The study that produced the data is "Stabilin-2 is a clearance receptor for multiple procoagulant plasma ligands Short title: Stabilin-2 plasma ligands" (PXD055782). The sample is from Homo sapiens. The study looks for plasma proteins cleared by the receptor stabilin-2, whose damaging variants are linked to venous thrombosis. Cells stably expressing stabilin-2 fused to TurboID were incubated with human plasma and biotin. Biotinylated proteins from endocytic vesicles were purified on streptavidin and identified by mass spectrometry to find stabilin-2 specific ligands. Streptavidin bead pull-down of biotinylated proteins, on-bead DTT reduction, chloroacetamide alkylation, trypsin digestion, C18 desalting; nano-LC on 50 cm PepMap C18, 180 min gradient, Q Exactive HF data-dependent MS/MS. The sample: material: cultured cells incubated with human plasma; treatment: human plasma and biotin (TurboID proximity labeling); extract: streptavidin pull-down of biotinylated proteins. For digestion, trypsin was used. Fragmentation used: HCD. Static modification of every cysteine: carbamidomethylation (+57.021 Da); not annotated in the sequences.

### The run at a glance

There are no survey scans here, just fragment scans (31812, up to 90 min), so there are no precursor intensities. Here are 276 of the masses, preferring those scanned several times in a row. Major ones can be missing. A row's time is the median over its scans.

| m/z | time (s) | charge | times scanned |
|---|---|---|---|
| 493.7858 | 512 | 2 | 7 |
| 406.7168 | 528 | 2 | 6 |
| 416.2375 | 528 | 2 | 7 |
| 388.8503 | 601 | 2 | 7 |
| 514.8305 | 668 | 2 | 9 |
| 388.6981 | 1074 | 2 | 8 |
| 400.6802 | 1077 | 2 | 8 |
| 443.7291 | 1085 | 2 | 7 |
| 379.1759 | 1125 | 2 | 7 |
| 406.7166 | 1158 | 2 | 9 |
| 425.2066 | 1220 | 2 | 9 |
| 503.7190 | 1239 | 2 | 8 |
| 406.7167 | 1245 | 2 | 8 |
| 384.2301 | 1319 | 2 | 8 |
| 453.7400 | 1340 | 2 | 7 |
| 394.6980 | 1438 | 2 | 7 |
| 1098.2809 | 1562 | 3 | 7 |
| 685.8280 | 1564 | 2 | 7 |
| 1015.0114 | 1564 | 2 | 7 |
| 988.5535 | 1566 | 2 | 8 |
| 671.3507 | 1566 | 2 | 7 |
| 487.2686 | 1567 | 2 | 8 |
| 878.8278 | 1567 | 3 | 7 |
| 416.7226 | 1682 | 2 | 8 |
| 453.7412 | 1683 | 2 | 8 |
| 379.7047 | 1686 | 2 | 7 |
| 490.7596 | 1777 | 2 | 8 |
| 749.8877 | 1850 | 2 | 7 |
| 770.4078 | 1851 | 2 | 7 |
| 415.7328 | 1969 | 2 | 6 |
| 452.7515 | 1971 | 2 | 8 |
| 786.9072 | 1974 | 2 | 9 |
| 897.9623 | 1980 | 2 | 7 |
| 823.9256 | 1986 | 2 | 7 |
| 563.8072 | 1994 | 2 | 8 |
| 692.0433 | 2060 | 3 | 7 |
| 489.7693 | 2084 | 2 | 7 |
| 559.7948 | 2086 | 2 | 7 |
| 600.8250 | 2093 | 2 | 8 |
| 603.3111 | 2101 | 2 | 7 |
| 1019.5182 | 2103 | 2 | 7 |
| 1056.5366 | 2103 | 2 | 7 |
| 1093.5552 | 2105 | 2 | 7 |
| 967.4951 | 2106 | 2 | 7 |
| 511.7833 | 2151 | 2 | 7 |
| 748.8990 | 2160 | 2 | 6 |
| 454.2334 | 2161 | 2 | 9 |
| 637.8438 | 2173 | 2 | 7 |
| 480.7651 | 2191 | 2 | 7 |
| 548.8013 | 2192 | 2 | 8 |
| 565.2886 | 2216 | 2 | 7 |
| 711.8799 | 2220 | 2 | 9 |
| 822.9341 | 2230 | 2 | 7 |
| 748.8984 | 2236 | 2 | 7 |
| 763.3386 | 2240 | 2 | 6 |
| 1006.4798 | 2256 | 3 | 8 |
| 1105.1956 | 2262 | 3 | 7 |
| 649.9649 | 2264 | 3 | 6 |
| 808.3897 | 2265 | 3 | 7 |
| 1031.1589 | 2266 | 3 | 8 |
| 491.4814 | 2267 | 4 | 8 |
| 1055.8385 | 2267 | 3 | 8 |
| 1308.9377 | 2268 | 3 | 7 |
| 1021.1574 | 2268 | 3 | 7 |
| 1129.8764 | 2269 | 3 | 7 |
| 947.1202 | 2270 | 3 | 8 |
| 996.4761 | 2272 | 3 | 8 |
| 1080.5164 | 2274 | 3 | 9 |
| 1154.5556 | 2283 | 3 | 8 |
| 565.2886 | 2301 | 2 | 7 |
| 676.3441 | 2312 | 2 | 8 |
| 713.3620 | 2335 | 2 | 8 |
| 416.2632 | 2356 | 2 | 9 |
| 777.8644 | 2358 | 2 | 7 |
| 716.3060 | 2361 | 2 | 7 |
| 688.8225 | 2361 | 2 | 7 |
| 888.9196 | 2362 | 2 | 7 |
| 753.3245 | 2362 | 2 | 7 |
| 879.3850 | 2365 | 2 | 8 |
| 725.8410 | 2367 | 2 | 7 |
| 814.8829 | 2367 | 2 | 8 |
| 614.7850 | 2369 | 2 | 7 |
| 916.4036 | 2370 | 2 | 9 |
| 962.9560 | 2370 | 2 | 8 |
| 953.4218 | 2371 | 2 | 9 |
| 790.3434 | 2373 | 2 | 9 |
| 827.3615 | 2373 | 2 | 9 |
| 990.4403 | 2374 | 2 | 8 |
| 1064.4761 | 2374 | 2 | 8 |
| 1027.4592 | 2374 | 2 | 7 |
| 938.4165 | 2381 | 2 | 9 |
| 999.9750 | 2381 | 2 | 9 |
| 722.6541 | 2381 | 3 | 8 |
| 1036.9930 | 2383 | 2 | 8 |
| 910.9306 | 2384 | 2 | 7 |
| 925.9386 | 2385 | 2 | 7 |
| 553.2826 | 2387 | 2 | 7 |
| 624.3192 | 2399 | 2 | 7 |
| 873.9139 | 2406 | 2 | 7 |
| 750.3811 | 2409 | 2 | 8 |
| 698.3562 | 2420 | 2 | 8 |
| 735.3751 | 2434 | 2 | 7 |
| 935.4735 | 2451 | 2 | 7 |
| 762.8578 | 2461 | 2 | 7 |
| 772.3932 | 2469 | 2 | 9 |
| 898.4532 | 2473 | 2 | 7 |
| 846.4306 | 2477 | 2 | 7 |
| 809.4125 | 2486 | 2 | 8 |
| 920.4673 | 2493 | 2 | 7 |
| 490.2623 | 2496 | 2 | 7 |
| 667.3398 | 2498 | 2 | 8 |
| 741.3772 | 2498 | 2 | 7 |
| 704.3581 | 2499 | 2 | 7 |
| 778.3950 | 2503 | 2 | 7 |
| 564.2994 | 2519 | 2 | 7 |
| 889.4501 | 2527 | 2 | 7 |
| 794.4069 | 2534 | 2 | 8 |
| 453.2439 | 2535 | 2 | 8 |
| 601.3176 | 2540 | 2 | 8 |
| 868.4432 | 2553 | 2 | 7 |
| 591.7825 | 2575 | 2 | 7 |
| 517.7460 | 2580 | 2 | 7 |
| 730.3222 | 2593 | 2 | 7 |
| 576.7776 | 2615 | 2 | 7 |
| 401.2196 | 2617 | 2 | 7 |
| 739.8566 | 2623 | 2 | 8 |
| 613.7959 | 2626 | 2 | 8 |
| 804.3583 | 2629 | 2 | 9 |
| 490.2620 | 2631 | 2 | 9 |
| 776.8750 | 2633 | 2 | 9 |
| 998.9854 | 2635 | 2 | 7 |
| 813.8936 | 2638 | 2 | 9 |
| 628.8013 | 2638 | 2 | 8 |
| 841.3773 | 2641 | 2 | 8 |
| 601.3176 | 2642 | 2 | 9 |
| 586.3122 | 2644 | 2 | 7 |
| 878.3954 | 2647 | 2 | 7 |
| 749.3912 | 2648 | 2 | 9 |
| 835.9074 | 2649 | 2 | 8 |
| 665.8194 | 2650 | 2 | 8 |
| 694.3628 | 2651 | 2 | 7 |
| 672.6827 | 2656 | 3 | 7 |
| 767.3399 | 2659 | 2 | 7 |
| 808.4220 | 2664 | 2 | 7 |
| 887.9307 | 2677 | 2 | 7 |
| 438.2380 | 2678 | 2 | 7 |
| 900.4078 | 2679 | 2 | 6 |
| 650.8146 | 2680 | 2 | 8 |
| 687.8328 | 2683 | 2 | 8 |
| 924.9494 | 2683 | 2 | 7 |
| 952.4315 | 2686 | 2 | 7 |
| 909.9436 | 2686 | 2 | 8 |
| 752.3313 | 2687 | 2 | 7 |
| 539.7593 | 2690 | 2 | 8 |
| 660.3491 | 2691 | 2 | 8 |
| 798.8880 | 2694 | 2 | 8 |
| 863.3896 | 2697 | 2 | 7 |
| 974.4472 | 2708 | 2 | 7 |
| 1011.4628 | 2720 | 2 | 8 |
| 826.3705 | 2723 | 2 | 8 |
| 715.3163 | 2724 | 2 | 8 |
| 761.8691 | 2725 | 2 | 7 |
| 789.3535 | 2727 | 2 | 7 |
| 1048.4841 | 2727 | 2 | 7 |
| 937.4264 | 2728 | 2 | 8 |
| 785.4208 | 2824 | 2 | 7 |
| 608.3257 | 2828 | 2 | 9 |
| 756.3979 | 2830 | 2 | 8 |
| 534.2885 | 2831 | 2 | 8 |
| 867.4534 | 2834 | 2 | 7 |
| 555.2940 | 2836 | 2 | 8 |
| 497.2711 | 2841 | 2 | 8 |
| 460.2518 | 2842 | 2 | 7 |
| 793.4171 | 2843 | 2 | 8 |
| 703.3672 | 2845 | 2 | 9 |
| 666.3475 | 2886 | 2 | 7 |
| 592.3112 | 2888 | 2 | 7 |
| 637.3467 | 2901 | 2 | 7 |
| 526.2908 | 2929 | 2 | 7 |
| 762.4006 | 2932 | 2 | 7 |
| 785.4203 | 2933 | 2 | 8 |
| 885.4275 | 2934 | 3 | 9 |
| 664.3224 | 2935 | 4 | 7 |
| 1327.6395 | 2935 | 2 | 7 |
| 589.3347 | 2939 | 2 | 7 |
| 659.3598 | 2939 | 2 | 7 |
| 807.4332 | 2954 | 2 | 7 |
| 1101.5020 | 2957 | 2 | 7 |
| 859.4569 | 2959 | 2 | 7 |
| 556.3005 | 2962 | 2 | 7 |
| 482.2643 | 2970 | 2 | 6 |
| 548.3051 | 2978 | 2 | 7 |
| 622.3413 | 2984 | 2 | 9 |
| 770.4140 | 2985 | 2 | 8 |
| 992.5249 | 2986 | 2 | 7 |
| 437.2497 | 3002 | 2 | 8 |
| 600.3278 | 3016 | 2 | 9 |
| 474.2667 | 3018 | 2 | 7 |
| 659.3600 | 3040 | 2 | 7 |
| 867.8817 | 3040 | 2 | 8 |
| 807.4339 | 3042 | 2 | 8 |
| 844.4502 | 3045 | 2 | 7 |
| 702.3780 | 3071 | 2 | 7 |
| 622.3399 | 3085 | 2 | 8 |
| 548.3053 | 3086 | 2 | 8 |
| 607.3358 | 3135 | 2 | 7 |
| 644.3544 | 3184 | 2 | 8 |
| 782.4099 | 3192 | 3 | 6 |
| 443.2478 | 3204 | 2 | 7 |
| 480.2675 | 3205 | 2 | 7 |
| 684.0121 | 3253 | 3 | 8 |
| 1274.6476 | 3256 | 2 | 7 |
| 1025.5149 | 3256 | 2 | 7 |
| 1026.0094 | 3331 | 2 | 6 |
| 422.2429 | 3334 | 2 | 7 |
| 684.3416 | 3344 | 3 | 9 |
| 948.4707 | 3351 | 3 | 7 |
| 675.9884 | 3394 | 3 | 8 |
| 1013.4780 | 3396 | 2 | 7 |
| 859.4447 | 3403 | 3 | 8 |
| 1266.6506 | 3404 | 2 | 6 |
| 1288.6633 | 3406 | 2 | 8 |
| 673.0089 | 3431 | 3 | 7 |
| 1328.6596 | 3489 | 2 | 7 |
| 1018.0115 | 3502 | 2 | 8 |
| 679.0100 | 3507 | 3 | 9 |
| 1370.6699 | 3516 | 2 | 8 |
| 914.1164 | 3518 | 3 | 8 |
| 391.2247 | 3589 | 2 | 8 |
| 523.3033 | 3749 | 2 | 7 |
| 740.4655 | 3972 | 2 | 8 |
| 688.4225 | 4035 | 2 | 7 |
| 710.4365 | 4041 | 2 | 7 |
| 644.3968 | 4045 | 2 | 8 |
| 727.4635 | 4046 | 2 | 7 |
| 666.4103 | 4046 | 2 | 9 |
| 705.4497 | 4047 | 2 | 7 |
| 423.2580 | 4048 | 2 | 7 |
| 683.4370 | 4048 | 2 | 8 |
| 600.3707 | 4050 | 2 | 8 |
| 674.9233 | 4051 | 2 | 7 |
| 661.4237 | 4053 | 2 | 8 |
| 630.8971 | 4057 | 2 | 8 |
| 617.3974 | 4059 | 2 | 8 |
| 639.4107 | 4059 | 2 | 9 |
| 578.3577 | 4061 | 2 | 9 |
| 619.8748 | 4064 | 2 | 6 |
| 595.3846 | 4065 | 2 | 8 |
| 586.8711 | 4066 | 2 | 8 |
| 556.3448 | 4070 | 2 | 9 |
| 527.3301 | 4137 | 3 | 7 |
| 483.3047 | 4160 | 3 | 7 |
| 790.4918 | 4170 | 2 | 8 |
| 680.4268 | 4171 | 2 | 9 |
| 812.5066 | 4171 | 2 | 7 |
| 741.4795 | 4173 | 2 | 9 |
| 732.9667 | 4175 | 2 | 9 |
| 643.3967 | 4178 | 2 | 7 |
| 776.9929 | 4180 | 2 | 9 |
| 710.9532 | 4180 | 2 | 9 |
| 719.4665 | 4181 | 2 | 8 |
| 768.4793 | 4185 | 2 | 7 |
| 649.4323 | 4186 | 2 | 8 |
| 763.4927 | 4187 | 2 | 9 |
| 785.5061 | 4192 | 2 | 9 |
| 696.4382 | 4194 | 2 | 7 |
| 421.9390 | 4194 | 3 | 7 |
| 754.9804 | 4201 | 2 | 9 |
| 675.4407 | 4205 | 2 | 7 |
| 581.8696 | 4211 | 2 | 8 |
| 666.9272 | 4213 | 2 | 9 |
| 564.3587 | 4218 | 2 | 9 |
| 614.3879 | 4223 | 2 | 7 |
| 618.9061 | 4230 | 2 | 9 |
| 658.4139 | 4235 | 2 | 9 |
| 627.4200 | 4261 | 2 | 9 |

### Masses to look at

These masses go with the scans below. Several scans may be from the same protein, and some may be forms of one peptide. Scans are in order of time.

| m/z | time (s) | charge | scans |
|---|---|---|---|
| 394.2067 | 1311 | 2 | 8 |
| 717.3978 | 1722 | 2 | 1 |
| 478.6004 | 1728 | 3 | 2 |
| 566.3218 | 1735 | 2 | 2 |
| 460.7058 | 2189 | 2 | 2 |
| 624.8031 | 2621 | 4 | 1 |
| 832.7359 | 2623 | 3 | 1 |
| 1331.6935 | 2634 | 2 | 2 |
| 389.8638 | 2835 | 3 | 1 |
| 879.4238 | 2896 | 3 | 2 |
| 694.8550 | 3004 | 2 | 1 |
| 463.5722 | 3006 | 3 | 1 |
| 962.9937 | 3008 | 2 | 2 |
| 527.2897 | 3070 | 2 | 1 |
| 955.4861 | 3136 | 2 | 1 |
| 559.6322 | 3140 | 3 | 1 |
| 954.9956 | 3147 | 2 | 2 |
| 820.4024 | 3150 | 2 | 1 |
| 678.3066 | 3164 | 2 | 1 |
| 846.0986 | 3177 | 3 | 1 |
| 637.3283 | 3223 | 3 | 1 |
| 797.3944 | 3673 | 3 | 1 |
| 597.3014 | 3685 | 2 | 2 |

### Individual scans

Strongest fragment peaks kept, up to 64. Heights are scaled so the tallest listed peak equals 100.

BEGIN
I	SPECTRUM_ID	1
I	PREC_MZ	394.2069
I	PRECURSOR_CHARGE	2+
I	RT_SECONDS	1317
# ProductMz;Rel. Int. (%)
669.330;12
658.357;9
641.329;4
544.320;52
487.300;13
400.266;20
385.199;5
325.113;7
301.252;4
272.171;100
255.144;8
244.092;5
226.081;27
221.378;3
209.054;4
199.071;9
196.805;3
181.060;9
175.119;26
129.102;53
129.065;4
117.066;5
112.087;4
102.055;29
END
Proposed peptides:
1. ENGSKPR [99%]
Source protein: Low-density lipoprotein receptor (LDLR, P01130)
Peak annotations: {"102.055": "a1", "112.087": "immonium R-NH3", "175.119": "y1", "226.081": "b2-H2O", "244.092": "b2", "255.144": "y2-NH3", "272.171": "y2", "385.199": "precursor-H2O++", "400.266": "y3", "487.300": "y4", "544.320": "y5", "658.357": "y6"}

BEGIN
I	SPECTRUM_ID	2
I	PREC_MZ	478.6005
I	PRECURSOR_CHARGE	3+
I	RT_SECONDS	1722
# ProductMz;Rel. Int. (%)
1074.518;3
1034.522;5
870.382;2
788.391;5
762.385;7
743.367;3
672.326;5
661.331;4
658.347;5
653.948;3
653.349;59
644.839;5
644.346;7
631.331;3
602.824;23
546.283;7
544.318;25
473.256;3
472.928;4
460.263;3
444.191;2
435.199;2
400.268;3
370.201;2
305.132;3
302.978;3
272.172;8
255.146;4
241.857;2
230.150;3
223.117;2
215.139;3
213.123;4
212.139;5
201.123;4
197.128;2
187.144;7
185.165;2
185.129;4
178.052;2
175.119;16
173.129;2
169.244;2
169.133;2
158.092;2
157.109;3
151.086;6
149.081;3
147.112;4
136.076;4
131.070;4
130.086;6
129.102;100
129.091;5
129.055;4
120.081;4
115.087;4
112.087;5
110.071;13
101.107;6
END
Against scan 1, this peptide measures about 646.38 Da heavier. The peaks in common include that scan's y1, y2, y3 and y5.
Proposed peptides:
1. KTLFREN[Deamidated]GSKPR [95%]
Source protein: Low-density lipoprotein receptor (LDLR, P01130)
Peak annotations: {"101.107": "a1", "112.087": "immonium R-NH3", "120.081": "immonium F", "157.109": "y1-H2O", "158.092": "y1-NH3", "175.119": "y1", "187.144": "internal-TL-CO", "197.128": "internal-TL-H2O", "212.139": "b2-H2O", "213.123": "b2-NH3", "215.139": "internal-TL", "230.150": "b2", "255.146": "y2-NH3", "272.172": "y2", "400.268": "y3", "472.928": "precursor-NH3+++", "544.318": "y5", "546.283": "y9++", "602.824": "y10++", "644.346": "y11-H2O++", "644.839": "y11-NH3++", "653.349": "y11++", "788.391": "y7", "1034.522": "b9"}

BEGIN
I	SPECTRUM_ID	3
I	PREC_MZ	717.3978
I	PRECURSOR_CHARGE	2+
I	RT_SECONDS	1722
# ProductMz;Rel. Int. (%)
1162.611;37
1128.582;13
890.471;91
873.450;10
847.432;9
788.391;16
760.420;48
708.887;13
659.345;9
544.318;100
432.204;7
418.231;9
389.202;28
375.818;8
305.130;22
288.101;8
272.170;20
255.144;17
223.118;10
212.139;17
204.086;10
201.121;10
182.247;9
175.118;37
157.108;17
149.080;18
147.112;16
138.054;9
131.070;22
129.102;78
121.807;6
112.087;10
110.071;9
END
The same neutral mass as scan 2, in a different charge state and at about the same time. The peaks in common include scan 2's y1, y2, y5 and y7.
Proposed peptides:
1. KTLFREN[Deamidated]GSKPR [90%]
Source protein: Low-density lipoprotein receptor (LDLR, P01130)
Peak annotations: {"112.087": "immonium R-NH3", "157.108": "y1-H2O", "175.118": "y1", "212.139": "b2-H2O", "255.144": "y2-NH3", "272.170": "y2", "544.318": "y5", "659.345": "y6", "708.887": "precursor-NH3++", "788.391": "y7", "873.450": "b7-NH3", "890.471": "b7", "1162.611": "b10"}

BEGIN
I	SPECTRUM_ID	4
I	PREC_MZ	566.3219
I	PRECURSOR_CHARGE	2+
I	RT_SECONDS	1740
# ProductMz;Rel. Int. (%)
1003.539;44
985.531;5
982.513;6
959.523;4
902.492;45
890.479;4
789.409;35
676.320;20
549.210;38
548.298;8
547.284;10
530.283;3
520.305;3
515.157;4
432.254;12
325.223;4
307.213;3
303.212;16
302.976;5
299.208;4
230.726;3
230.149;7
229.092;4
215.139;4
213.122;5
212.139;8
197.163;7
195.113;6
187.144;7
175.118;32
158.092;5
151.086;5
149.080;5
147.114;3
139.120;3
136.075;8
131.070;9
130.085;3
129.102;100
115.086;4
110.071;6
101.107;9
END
Proposed peptides:
1. KTILEDEKR [99%]
Source protein: Low-density lipoprotein receptor (LDLR, P01130)
Peak annotations: {"101.107": "a1", "158.092": "y1-NH3", "175.118": "y1", "187.144": "internal-TI-CO", "212.139": "b2-H2O", "213.122": "b2-NH3", "215.139": "internal-TI", "230.149": "b2", "303.212": "y2", "325.223": "b3-H2O", "432.254": "y3", "547.284": "y4", "676.320": "y5", "789.409": "y6", "902.492": "y7", "985.531": "y8-H2O", "1003.539": "y8"}

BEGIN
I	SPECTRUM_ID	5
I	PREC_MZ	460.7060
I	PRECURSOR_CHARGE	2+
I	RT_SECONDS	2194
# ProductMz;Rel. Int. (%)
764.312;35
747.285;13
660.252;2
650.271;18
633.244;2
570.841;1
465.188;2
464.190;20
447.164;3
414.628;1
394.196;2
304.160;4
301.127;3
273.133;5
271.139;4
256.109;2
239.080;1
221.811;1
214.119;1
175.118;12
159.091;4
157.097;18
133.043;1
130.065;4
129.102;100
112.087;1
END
Proposed peptides:
1. GVNWCER [99%]
Source protein: Low-density lipoprotein receptor (LDLR, P01130)
Peak annotations: {"112.087": "immonium R-NH3", "129.102": "a2", "133.043": "immonium C(cam)", "157.097": "b2", "159.091": "immonium W", "175.118": "y1", "214.119": "internal-VN", "271.139": "b3", "273.133": "internal-NW-CO", "301.127": "internal-NW", "304.160": "y2", "447.164": "y3-NH3", "464.190": "y3", "633.244": "y4-NH3", "650.271": "y4", "747.285": "y5-NH3", "764.312": "y5"}

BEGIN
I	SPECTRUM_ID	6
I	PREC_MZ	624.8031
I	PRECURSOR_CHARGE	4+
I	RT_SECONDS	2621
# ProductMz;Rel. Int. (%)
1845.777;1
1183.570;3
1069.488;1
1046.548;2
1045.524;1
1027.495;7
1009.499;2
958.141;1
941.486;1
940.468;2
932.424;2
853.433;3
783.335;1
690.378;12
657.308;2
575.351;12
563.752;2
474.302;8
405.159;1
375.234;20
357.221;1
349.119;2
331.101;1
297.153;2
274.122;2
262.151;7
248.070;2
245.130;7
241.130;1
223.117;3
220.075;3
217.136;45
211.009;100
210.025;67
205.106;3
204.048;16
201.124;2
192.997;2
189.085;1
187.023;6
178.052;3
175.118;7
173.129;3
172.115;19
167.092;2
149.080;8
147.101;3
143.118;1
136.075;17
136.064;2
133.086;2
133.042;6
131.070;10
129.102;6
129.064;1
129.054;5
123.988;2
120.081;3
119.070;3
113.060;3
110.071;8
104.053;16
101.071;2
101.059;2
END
Proposed peptides:
1. MICSTQLDRAHGVSSYDTVISR [99%]
Source protein: Low-density lipoprotein receptor (LDLR, P01130)
Peak annotations: {"101.071": "immonium Q", "104.053": "immonium M", "110.071": "immonium H", "133.042": "immonium C(cam)", "136.075": "immonium Y", "175.118": "y1", "217.136": "a2", "245.130": "b2", "262.151": "y2", "349.119": "internal-CST", "357.221": "y3-H2O", "375.234": "y3", "405.159": "b3", "474.302": "y4", "575.351": "y5", "657.308": "b11++", "690.378": "y6", "853.433": "y7", "940.468": "y8", "1009.499": "y9-H2O", "1027.495": "y9"}

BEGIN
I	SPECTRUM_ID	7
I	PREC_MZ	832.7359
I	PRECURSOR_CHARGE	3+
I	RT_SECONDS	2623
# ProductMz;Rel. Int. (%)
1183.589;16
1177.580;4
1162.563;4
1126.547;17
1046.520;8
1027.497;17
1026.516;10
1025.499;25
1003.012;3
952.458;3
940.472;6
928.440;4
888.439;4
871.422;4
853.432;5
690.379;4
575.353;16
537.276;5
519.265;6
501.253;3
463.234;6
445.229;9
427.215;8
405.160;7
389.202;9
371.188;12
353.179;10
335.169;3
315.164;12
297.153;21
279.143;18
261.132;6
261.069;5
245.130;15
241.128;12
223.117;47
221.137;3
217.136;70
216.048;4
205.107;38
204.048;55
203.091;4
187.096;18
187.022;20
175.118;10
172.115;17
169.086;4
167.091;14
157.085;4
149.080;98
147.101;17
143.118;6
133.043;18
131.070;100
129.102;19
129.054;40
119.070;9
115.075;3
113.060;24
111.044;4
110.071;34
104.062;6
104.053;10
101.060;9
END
The same neutral mass as scan 6, at another charge and at about the same time. Recurring here: that scan's b2, b3, y1, y5, y6, y7, y8 and y9.
Proposed peptides:
1. MICSTQLDRAHGVSSYDTVISR [99%]
Source protein: Low-density lipoprotein receptor (LDLR, P01130)
Peak annotations: {"104.053": "immonium M", "110.071": "immonium H", "133.043": "immonium C(cam)", "175.118": "y1", "217.136": "a2", "245.130": "b2", "405.160": "b3", "575.353": "y5", "690.379": "y6", "853.432": "y7", "888.439": "y16++", "940.472": "y8", "1003.012": "y18++", "1027.497": "y9", "1046.520": "y19++", "1126.547": "y20++", "1183.589": "y11"}

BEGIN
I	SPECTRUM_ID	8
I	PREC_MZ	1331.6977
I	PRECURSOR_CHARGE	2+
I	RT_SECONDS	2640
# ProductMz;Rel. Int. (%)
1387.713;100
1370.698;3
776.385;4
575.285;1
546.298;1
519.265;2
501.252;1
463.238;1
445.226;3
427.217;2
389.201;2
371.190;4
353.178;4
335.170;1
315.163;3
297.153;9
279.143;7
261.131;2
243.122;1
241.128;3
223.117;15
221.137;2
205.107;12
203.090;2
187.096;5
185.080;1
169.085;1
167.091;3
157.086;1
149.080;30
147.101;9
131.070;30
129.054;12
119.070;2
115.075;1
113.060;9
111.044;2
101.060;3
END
Proposed peptides:
1. SEYTSLIPNLRNVVALDTEVASNR with an M+1 precursor [30%]
Source protein: Low-density lipoprotein receptor (LDLR, P01130), if the peptide is right
Peak annotations: {"546.298": "y5", "776.385": "y7", "1370.698": "b12-H2O", "1387.713": "y13"}

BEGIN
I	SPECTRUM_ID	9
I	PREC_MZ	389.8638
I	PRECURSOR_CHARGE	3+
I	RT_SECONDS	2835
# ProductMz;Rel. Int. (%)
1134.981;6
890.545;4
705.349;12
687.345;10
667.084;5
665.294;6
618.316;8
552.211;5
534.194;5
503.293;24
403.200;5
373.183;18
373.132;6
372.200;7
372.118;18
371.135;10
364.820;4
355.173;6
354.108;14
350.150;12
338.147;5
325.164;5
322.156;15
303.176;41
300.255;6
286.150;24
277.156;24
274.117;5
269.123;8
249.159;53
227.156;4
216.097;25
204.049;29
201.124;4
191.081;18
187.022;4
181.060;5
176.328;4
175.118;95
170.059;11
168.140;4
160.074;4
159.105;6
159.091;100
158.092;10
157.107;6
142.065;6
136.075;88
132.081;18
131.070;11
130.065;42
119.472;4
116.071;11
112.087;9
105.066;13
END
Proposed peptides:
1. IYWSDLSQR [99%]
Source protein: Low-density lipoprotein receptor (LDLR, P01130)
Peak annotations: {"112.087": "immonium R-NH3", "136.075": "immonium Y", "157.107": "y1-H2O", "158.092": "y1-NH3", "159.091": "immonium W", "175.118": "y1", "201.124": "internal-LS", "216.097": "internal-SQ", "249.159": "a2", "274.117": "internal-WS", "277.156": "b2", "286.150": "y2-NH3", "303.176": "y2", "322.156": "internal-YW-CO", "350.150": "internal-YW", "372.200": "y3-H2O", "373.183": "y3-NH3", "503.293": "y4", "618.316": "y5", "665.294": "b5", "687.345": "y6-H2O", "705.349": "y6"}

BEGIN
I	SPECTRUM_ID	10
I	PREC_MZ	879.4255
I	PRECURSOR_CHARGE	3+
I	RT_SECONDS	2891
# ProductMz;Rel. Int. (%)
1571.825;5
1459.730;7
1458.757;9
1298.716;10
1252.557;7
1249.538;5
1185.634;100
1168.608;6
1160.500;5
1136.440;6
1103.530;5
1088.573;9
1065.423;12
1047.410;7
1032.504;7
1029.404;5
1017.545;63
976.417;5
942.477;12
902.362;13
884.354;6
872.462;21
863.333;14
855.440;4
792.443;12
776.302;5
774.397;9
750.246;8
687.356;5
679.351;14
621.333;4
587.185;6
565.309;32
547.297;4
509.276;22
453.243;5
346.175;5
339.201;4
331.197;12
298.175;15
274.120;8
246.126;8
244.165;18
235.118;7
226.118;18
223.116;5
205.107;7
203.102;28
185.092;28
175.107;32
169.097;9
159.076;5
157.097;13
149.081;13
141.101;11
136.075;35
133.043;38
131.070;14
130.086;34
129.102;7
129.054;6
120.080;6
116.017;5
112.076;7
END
Proposed peptides:
1. TTLSN[Ammonia-loss]GGCQYLCLPAPQINPHSPK [45%]
2. TTLSNGGCQ[Ammonia-loss]YLCLPAPQINPHSPK [25%]
Positional isomers that this scan does not fully resolve.
Source protein: Low-density lipoprotein receptor (LDLR, P01130), if the peptide is right
Peak annotations for the leading candidate: {"129.102": "y1-H2O", "130.086": "y1-NH3", "133.043": "immonium C(cam)", "136.075": "immonium Y", "141.101": "internal-PA-CO", "157.097": "y3-H2O++", "169.097": "internal-PA", "175.107": "a2", "185.092": "b2-H2O", "203.102": "b2", "226.118": "y4-NH3++", "235.118": "internal-PH", "244.165": "y2", "246.126": "internal-LC-CO", "274.120": "internal-LC", "298.175": "b3-H2O", "331.197": "y3", "339.201": "internal-PQI", "453.243": "internal-PQIN", "509.276": "y9++", "547.297": "y5-H2O", "565.309": "y5", "621.333": "internal-PAPQIN", "679.351": "y6", "687.356": "internal-PQINPH", "884.354": "b9-H2O", "902.362": "b9", "1017.545": "y9", "1047.410": "b10-H2O", "1065.423": "b10", "1088.573": "y10", "1160.500": "b11-H2O", "1168.608": "y11-NH3", "1185.634": "y11", "1298.716": "y12", "1458.757": "y13", "1571.825": "y14"}

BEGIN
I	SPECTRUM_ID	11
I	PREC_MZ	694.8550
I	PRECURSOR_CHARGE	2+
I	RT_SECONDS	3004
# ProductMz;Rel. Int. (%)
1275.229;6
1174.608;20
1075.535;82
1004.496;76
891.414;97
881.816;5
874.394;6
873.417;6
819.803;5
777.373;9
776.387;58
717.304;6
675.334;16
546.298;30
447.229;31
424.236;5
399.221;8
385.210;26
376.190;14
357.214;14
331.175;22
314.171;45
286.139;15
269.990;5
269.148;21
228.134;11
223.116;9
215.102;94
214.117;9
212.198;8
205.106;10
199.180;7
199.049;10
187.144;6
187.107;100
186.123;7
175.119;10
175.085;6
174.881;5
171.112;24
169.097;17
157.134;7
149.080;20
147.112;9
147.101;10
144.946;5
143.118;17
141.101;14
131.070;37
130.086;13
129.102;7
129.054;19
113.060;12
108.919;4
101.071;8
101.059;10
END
Proposed peptides:
1. N[Deamidated]VVALDTEVASNR [98%]
Source protein: Low-density lipoprotein receptor (LDLR, P01130)
Peak annotations: {"143.118": "internal-VA-CO", "171.112": "internal-VA", "175.119": "y1", "187.107": "a2", "215.102": "b2", "314.171": "b3", "357.214": "a4", "376.190": "y3", "385.210": "b4", "399.221": "internal-VALD", "447.229": "y4", "546.298": "y5", "675.334": "y6", "776.387": "y7", "874.394": "y8-NH3", "891.414": "y8", "1004.496": "y9", "1075.535": "y10", "1174.608": "y11"}

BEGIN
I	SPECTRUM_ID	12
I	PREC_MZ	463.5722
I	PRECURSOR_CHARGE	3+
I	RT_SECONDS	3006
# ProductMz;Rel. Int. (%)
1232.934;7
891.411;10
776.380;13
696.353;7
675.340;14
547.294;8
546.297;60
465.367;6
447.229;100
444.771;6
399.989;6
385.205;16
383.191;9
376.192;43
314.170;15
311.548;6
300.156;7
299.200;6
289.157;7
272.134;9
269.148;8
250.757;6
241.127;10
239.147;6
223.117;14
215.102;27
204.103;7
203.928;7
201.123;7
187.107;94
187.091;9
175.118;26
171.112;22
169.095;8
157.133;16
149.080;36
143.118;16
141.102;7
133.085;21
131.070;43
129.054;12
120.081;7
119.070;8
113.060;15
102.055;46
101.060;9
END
The same neutral mass as scan 11, in a different charge state and at about the same time. Recurring here: that scan's b4, y1, y3, y4, y5, y6, y7 and y8.
Proposed peptides:
1. N[Deamidated]VVALDTEVASNR [98%]
Source protein: Low-density lipoprotein receptor (LDLR, P01130)
Peak annotations: {"102.055": "immonium E", "143.118": "internal-VA-CO", "171.112": "internal-VA", "175.118": "y1", "187.107": "a2", "215.102": "b2", "272.134": "y2-NH3", "289.157": "y2", "300.156": "internal-ALD", "314.170": "b3", "376.192": "y3", "385.205": "b4", "447.229": "y4", "546.297": "y5", "675.340": "y6", "696.353": "b7-H2O", "776.380": "y7", "891.411": "y8"}

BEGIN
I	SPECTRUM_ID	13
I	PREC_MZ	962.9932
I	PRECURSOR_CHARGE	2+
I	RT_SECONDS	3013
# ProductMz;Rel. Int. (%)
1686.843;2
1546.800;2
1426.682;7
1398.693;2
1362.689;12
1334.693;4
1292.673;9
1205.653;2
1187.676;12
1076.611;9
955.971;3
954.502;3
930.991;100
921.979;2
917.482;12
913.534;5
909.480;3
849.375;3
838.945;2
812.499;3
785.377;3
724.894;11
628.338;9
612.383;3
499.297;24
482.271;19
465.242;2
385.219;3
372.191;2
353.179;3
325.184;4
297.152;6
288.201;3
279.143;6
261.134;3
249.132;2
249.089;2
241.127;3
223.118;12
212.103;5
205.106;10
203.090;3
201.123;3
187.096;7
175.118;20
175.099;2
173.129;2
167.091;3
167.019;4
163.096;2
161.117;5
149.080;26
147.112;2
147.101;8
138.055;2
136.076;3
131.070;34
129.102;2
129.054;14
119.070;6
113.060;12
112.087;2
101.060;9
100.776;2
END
Proposed peptides:
1. M[Oxidation]TLDRSEYTSLIPNLR [99%]
Source protein: Low-density lipoprotein receptor (LDLR, P01130)
Peak annotations: {"112.087": "immonium R-NH3", "136.076": "immonium Y", "175.118": "y1", "249.089": "b2", "288.201": "y2", "325.184": "internal-IPN", "385.219": "y3-NH3", "482.271": "y4-NH3", "499.297": "y4", "612.383": "y5", "724.894": "y12++", "785.377": "b7-CH4SO", "812.499": "y7", "838.945": "y14++", "849.375": "b7", "913.534": "y8", "930.991": "precursor-CH4SO++", "1076.611": "y9", "1205.653": "y10", "1292.673": "y11", "1362.689": "b12-CH4SO", "1398.693": "a12", "1426.682": "b12", "1546.800": "y13-NH3"}

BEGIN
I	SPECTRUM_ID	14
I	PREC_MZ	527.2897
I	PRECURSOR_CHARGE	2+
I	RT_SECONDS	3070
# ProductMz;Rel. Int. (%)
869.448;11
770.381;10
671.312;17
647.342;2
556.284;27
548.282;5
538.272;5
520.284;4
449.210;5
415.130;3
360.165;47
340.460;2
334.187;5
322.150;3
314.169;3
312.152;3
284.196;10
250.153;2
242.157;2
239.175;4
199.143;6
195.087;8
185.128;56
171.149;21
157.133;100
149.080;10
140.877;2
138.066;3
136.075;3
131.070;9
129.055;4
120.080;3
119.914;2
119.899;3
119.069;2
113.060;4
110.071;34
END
Proposed peptides:
1. AIVVDPVHGF [99%]
Source protein: Low-density lipoprotein receptor (LDLR, P01130)
Peak annotations: {"110.071": "immonium H", "120.080": "immonium F", "157.133": "a2", "171.149": "internal-VV-CO", "185.128": "b2", "195.087": "internal-HG", "199.143": "internal-VV", "284.196": "b3", "312.152": "internal-VDP", "314.169": "internal-VVD", "334.187": "internal-PVH", "360.165": "y3", "449.210": "internal-DPVH", "556.284": "y5", "671.312": "y6", "770.381": "y7", "869.448": "y8"}

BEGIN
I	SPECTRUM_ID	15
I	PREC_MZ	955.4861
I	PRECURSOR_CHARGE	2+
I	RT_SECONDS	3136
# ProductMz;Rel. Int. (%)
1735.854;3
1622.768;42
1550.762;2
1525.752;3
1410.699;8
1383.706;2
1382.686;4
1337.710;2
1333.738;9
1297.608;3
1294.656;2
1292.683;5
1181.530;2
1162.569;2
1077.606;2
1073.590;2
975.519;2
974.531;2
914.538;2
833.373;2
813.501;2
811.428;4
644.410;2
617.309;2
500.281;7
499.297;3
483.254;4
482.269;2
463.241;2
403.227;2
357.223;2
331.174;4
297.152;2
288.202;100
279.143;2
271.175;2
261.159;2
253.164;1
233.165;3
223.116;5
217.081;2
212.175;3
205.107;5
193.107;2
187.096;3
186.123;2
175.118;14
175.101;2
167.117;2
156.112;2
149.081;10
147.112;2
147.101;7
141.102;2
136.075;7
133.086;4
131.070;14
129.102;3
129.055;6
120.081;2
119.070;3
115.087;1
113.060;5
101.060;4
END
Proposed peptides:
1. MTLDRSEYTSLIPN[Deamidated]LR [99%]
Source protein: Low-density lipoprotein receptor (LDLR, P01130)
Peak annotations: {"136.075": "immonium Y", "175.118": "y1", "217.081": "internal-SE", "271.175": "y2-NH3", "288.202": "y2", "403.227": "y3", "482.269": "y4-H2O", "483.254": "y4-NH3", "500.281": "y4", "617.309": "b5", "833.373": "b7", "914.538": "y8", "1077.606": "y9", "1297.608": "b11", "1382.686": "a12", "1410.699": "b12", "1622.768": "b14", "1735.854": "b15"}

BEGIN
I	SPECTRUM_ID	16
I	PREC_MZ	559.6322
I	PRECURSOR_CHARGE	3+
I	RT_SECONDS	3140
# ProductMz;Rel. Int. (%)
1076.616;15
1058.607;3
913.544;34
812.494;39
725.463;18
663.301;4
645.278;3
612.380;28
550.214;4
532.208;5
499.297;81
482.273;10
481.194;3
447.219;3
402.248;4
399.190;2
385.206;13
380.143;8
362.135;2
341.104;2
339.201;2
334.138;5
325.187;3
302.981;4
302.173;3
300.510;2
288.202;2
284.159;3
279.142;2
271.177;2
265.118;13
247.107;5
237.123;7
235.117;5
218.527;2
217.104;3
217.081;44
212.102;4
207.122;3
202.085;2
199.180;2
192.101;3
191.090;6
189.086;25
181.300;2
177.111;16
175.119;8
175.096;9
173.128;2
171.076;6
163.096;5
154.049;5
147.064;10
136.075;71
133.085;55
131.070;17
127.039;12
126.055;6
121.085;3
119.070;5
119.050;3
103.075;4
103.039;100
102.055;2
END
Compared with scan 13, the neutral mass is about 248.10 Da lighter. Shared peaks include that scan's y1, y2, y4, y5, y7, y8 and y9.
Proposed peptides:
1. LDRSEYTSLIPNLR [90%]
Source protein: Low-density lipoprotein receptor (LDLR, P01130)
Peak annotations: {"102.055": "immonium E", "136.075": "immonium Y", "171.076": "internal-TS-H2O", "175.119": "y1", "189.086": "internal-TS", "212.102": "internal-PN", "217.081": "internal-SE", "237.123": "internal-YT-CO", "247.107": "internal-YT-H2O", "265.118": "internal-YT", "271.177": "y2-NH3", "288.202": "y2", "325.187": "internal-IPN", "362.135": "internal-SEY-H2O", "380.143": "internal-SEY", "402.248": "y3", "481.194": "internal-SEYT", "482.273": "y4-NH3", "499.297": "y4", "612.380": "y5", "725.463": "y6", "812.494": "y7", "913.544": "y8", "1058.607": "y9-H2O", "1076.616": "y9"}

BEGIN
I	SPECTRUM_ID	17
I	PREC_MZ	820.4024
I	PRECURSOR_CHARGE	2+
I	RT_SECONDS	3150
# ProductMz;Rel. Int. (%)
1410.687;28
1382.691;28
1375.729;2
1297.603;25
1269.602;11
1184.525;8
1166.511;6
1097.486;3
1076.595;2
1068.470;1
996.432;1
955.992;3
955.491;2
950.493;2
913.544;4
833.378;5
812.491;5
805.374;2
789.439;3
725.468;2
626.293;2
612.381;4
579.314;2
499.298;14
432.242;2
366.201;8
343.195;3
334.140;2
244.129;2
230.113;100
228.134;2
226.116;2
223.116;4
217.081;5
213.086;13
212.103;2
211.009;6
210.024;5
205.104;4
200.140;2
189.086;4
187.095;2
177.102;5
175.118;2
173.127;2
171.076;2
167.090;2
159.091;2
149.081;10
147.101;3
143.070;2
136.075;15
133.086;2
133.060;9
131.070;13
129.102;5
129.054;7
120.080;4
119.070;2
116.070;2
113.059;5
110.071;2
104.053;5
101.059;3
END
Compared with scan 15, this peptide measures about 270.17 Da lighter. Shared peaks include scan 15's b7, b11 and b12. Moved by the same mass: scan 15's y3 to 133.060 (y1 here), y4 to 230.113 (y2 here).
Proposed peptides:
1. MTLDRSEYTSLIPN [99%]
Source protein: Low-density lipoprotein receptor (LDLR, P01130)
Peak annotations: {"104.053": "immonium M", "133.060": "y1", "136.075": "immonium Y", "171.076": "internal-TS-H2O", "189.086": "internal-TS", "212.103": "y2-H2O", "213.086": "y2-NH3", "217.081": "internal-SE", "230.113": "y2", "343.195": "y3", "833.378": "b7", "996.432": "b8", "1097.486": "b9", "1166.511": "b10-H2O", "1184.525": "b10", "1269.602": "a11", "1297.603": "b11", "1382.691": "a12", "1410.687": "b12"}

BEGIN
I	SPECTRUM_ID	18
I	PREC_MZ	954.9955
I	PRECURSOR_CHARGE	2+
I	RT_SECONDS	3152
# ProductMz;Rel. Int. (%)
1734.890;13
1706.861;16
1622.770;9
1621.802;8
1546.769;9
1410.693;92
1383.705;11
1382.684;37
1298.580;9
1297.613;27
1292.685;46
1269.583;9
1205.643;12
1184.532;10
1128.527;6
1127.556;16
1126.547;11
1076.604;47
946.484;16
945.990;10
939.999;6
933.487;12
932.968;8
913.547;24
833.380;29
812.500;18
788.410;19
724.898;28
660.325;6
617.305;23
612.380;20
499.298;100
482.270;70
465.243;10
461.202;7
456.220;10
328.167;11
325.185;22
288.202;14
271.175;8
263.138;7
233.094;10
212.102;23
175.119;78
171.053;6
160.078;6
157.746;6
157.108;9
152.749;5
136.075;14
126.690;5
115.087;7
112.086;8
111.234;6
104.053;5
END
Compared with scan 15, this peptide measures about 0.98 Da lighter. The peaks in common include that scan's b5, b7, b11, b12, y1 and y2. Shifted by that mass: that scan's b14 to 1621.802, b15 to 1734.890, y4 to 499.298, y8 to 913.547, y9 to 1076.604.
Proposed peptides:
1. MTLDRSEYTSLIPNLR [99%]
Source protein: Low-density lipoprotein receptor (LDLR, P01130)
Peak annotations: {"104.053": "immonium M", "112.086": "immonium R-NH3", "136.075": "immonium Y", "157.108": "y1-H2O", "175.119": "y1", "212.102": "internal-PN", "233.094": "b2", "271.175": "y2-NH3", "288.202": "y2", "325.185": "internal-IPN", "328.167": "b3-H2O", "461.202": "b4", "482.270": "y4-NH3", "499.298": "y4", "612.380": "y5", "617.305": "b5", "724.898": "y12++", "812.500": "y7", "833.380": "b7", "913.547": "y8", "945.990": "precursor-H2O++", "946.484": "precursor-NH3++", "1076.604": "y9", "1184.532": "b10", "1205.643": "y10", "1292.685": "y11", "1297.613": "b11", "1410.693": "b12", "1546.769": "y13-NH3", "1621.802": "b14", "1734.890": "b15"}

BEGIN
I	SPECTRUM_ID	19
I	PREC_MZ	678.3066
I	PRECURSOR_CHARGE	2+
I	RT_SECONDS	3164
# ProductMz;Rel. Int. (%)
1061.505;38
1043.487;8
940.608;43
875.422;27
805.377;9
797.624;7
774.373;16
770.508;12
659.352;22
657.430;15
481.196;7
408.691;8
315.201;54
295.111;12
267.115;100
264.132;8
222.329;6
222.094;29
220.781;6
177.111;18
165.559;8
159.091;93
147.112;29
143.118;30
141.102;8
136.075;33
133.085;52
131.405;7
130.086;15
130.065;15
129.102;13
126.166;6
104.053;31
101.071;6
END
Proposed peptides:
1. MYWTDWGTPAK [99%]
Source protein: Low-density lipoprotein receptor (LDLR, P01130)
Peak annotations: {"104.053": "immonium M", "129.102": "y1-H2O", "130.086": "y1-NH3", "136.075": "immonium Y", "147.112": "y1", "159.091": "immonium W", "267.115": "a2", "295.111": "b2", "315.201": "y3", "659.352": "y6", "774.373": "y7", "875.422": "y8", "1043.487": "y9-H2O", "1061.505": "y9"}

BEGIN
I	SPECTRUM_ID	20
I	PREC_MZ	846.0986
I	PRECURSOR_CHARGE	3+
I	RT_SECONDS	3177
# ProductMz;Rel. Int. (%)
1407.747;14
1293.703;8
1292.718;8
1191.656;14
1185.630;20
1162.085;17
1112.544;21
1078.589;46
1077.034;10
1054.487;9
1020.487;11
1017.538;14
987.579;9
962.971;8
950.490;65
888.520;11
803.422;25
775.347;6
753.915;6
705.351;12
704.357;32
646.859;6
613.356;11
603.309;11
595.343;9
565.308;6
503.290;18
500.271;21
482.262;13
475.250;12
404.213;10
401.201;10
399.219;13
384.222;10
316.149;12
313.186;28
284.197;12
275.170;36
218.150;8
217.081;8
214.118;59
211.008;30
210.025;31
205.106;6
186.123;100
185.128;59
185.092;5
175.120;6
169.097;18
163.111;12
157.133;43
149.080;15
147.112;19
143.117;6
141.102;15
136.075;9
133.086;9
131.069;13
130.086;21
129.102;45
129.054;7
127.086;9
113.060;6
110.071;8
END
Compared with scan 9, this peptide measures about 1368.70 Da heavier. The peaks in common include scan 9's y1, y4 and y6.
Proposed peptides:
1. NVVALDTEVASNRIYWSDLSQR [90%]
Source protein: Low-density lipoprotein receptor (LDLR, P01130)
Peak annotations: {"136.075": "immonium Y", "175.120": "y1", "186.123": "a2", "214.118": "b2", "284.197": "internal-VAL", "313.186": "b3", "316.149": "internal-SDL", "384.222": "b4", "399.219": "internal-VALD", "401.201": "internal-ALDT", "503.290": "y4", "705.351": "y6", "962.971": "y16++", "1020.487": "y17++", "1054.487": "y8", "1077.034": "y18++", "1112.544": "y19++", "1162.085": "y20++"}

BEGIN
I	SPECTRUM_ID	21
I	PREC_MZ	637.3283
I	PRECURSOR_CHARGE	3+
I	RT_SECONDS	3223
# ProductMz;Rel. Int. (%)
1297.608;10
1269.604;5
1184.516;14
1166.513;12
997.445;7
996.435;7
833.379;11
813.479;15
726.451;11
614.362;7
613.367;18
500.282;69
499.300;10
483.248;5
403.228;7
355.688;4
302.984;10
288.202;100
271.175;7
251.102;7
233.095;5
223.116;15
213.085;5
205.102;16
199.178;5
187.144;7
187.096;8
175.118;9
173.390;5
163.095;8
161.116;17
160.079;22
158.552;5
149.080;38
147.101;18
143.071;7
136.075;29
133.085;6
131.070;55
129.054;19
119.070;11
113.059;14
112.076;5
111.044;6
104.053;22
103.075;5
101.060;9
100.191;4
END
The same neutral mass as scan 15, in a different charge state. The peaks in common include that scan's b7, b11, y1, y2, y3 and y4.
Proposed peptides:
1. MTLDRSEYTSLIPN[Deamidated]LR [99%]
Source protein: Low-density lipoprotein receptor (LDLR, P01130)
Peak annotations: {"104.053": "immonium M", "136.075": "immonium Y", "175.118": "y1", "205.102": "a2", "213.085": "internal-PN[Deamidated]", "233.095": "b2", "271.175": "y2-NH3", "288.202": "y2", "403.228": "y3", "483.248": "y4-NH3", "500.282": "y4", "613.367": "y5", "726.451": "y6", "813.479": "y7", "833.379": "b7", "996.435": "b8", "997.445": "b8 isotope", "1166.513": "b10-H2O", "1184.516": "b10", "1269.604": "a11", "1297.608": "b11"}

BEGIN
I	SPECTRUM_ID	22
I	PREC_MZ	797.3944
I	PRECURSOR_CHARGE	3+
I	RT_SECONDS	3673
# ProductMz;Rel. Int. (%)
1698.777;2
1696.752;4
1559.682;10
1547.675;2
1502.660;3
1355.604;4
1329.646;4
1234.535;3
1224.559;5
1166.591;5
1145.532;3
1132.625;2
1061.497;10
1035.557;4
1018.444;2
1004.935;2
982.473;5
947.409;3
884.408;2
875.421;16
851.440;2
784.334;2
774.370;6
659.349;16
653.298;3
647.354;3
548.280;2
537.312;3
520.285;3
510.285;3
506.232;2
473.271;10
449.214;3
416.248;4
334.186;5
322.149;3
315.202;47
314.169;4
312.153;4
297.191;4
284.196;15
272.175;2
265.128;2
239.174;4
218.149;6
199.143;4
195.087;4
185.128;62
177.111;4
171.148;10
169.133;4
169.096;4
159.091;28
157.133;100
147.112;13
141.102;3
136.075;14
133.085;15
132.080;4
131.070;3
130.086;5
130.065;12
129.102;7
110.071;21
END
Against scan 19, this peptide measures about 1034.56 Da heavier. The peaks in common include that scan's y1, y3, y6, y7, y8 and y9. Shifted by that mass: scan 19's b2 to 1329.646 (b12 here).
Proposed peptides:
1. AIVVDPVHGFMYWTDWGTPAK [99%]
Source protein: Low-density lipoprotein receptor (LDLR, P01130)
Peak annotations: {"110.071": "immonium H", "129.102": "y1-H2O", "130.086": "y1-NH3", "136.075": "immonium Y", "141.102": "internal-PA-CO", "147.112": "y1", "157.133": "a2", "159.091": "immonium W", "169.096": "internal-PA", "171.148": "internal-VV-CO", "185.128": "b2", "195.087": "internal-HG", "199.143": "internal-VV", "218.149": "y2", "284.196": "b3", "297.191": "y3-H2O", "312.153": "internal-VDP", "314.169": "internal-VVD", "315.202": "y3", "334.186": "internal-PVH", "416.248": "y4", "449.214": "internal-DPVH", "473.271": "y5", "659.349": "y6", "774.370": "y7", "875.421": "y8", "1035.557": "b10", "1061.497": "y9", "1166.591": "b11", "1224.559": "y10", "1329.646": "b12", "1355.604": "y11", "1502.660": "y12", "1559.682": "y13", "1696.752": "y14"}

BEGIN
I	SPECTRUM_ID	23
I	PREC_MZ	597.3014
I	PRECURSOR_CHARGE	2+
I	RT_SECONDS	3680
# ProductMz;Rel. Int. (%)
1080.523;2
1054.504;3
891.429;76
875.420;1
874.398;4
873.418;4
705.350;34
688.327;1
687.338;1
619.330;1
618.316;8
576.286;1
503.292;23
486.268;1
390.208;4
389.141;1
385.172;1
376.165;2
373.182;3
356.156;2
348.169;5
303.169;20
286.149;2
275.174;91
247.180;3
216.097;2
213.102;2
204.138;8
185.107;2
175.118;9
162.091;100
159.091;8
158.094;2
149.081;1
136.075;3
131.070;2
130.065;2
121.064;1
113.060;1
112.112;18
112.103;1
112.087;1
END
Compared with scan 9, this peptide measures about 26.02 Da heavier. The peaks in common include that scan's y1, y4, y5 and y6. Shifted by that mass: that scan's b2 to 303.169.
Proposed peptides:
1. [Delta:H(2)C(2)]-IYWSDLSQR [85%]
Source protein: Low-density lipoprotein receptor (LDLR, P01130)
Peak annotations: {"112.087": "immonium R-NH3", "112.112": "a1", "136.075": "immonium Y", "158.094": "y1-NH3", "159.091": "immonium W", "175.118": "y1", "216.097": "internal-SQ", "275.174": "a2", "286.149": "y2-NH3", "303.169": "b2", "373.182": "y3-NH3", "390.208": "y3", "486.268": "y4-NH3", "503.292": "y4", "576.286": "b4", "618.316": "y5", "687.338": "y6-H2O", "688.327": "y6-NH3", "705.350": "y6", "873.418": "b7-H2O", "874.398": "y7-NH3", "891.429": "b7"}

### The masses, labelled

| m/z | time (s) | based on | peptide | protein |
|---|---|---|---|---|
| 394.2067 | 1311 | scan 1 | ENGSKPR | LDLR |
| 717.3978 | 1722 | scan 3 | KTLFREN[Deamidated]GSKPR | LDLR |
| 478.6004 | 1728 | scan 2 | KTLFREN[Deamidated]GSKPR | LDLR |
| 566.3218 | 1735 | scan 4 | KTILEDEKR | LDLR |
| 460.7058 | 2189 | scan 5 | GVNWCER | LDLR |
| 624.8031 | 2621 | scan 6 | MICSTQLDRAHGVSSYDTVISR | LDLR |
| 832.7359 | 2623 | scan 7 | MICSTQLDRAHGVSSYDTVISR | LDLR |
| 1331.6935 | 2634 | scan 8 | SEYTSLIPNLRNVVALDTEVASNR with an M+1 precursor (only a guess) | LDLR, if the peptide is right |
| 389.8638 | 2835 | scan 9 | IYWSDLSQR | LDLR |
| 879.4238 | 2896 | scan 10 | TTLSN[Ammonia-loss]GGCQYLCLPAPQINPHSPK (only a guess) | LDLR, if the peptide is right |
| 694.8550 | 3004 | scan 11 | N[Deamidated]VVALDTEVASNR | LDLR |
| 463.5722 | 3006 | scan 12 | N[Deamidated]VVALDTEVASNR | LDLR |
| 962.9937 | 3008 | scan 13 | M[Oxidation]TLDRSEYTSLIPNLR | LDLR |
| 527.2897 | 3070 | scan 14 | AIVVDPVHGF | LDLR |
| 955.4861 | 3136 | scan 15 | MTLDRSEYTSLIPN[Deamidated]LR | LDLR |
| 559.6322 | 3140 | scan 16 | LDRSEYTSLIPNLR | LDLR |
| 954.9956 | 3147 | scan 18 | MTLDRSEYTSLIPNLR | LDLR |
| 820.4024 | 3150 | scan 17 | MTLDRSEYTSLIPN | LDLR |
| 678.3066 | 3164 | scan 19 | MYWTDWGTPAK | LDLR |
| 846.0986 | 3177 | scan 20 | NVVALDTEVASNRIYWSDLSQR | LDLR |
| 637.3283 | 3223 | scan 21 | MTLDRSEYTSLIPN[Deamidated]LR | LDLR |
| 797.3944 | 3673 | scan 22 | AIVVDPVHGFMYWTDWGTPAK | LDLR |
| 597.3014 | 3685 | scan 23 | [Delta:H(2)C(2)]-IYWSDLSQR | LDLR |

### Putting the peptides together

- Scans 1, 2, 3, 4, 5, 6, 7, 9, 11, 12, 13, 14, 15, 16, 17, 18, 19, 20, 21, 22 and 23: 14 peptides of Low-density lipoprotein receptor (LDLR, P01130). These scans cover residues 412-471, 509-541, 596-604 and 663-669 of its 860 residues. Scans 8 and 10 may belong here too.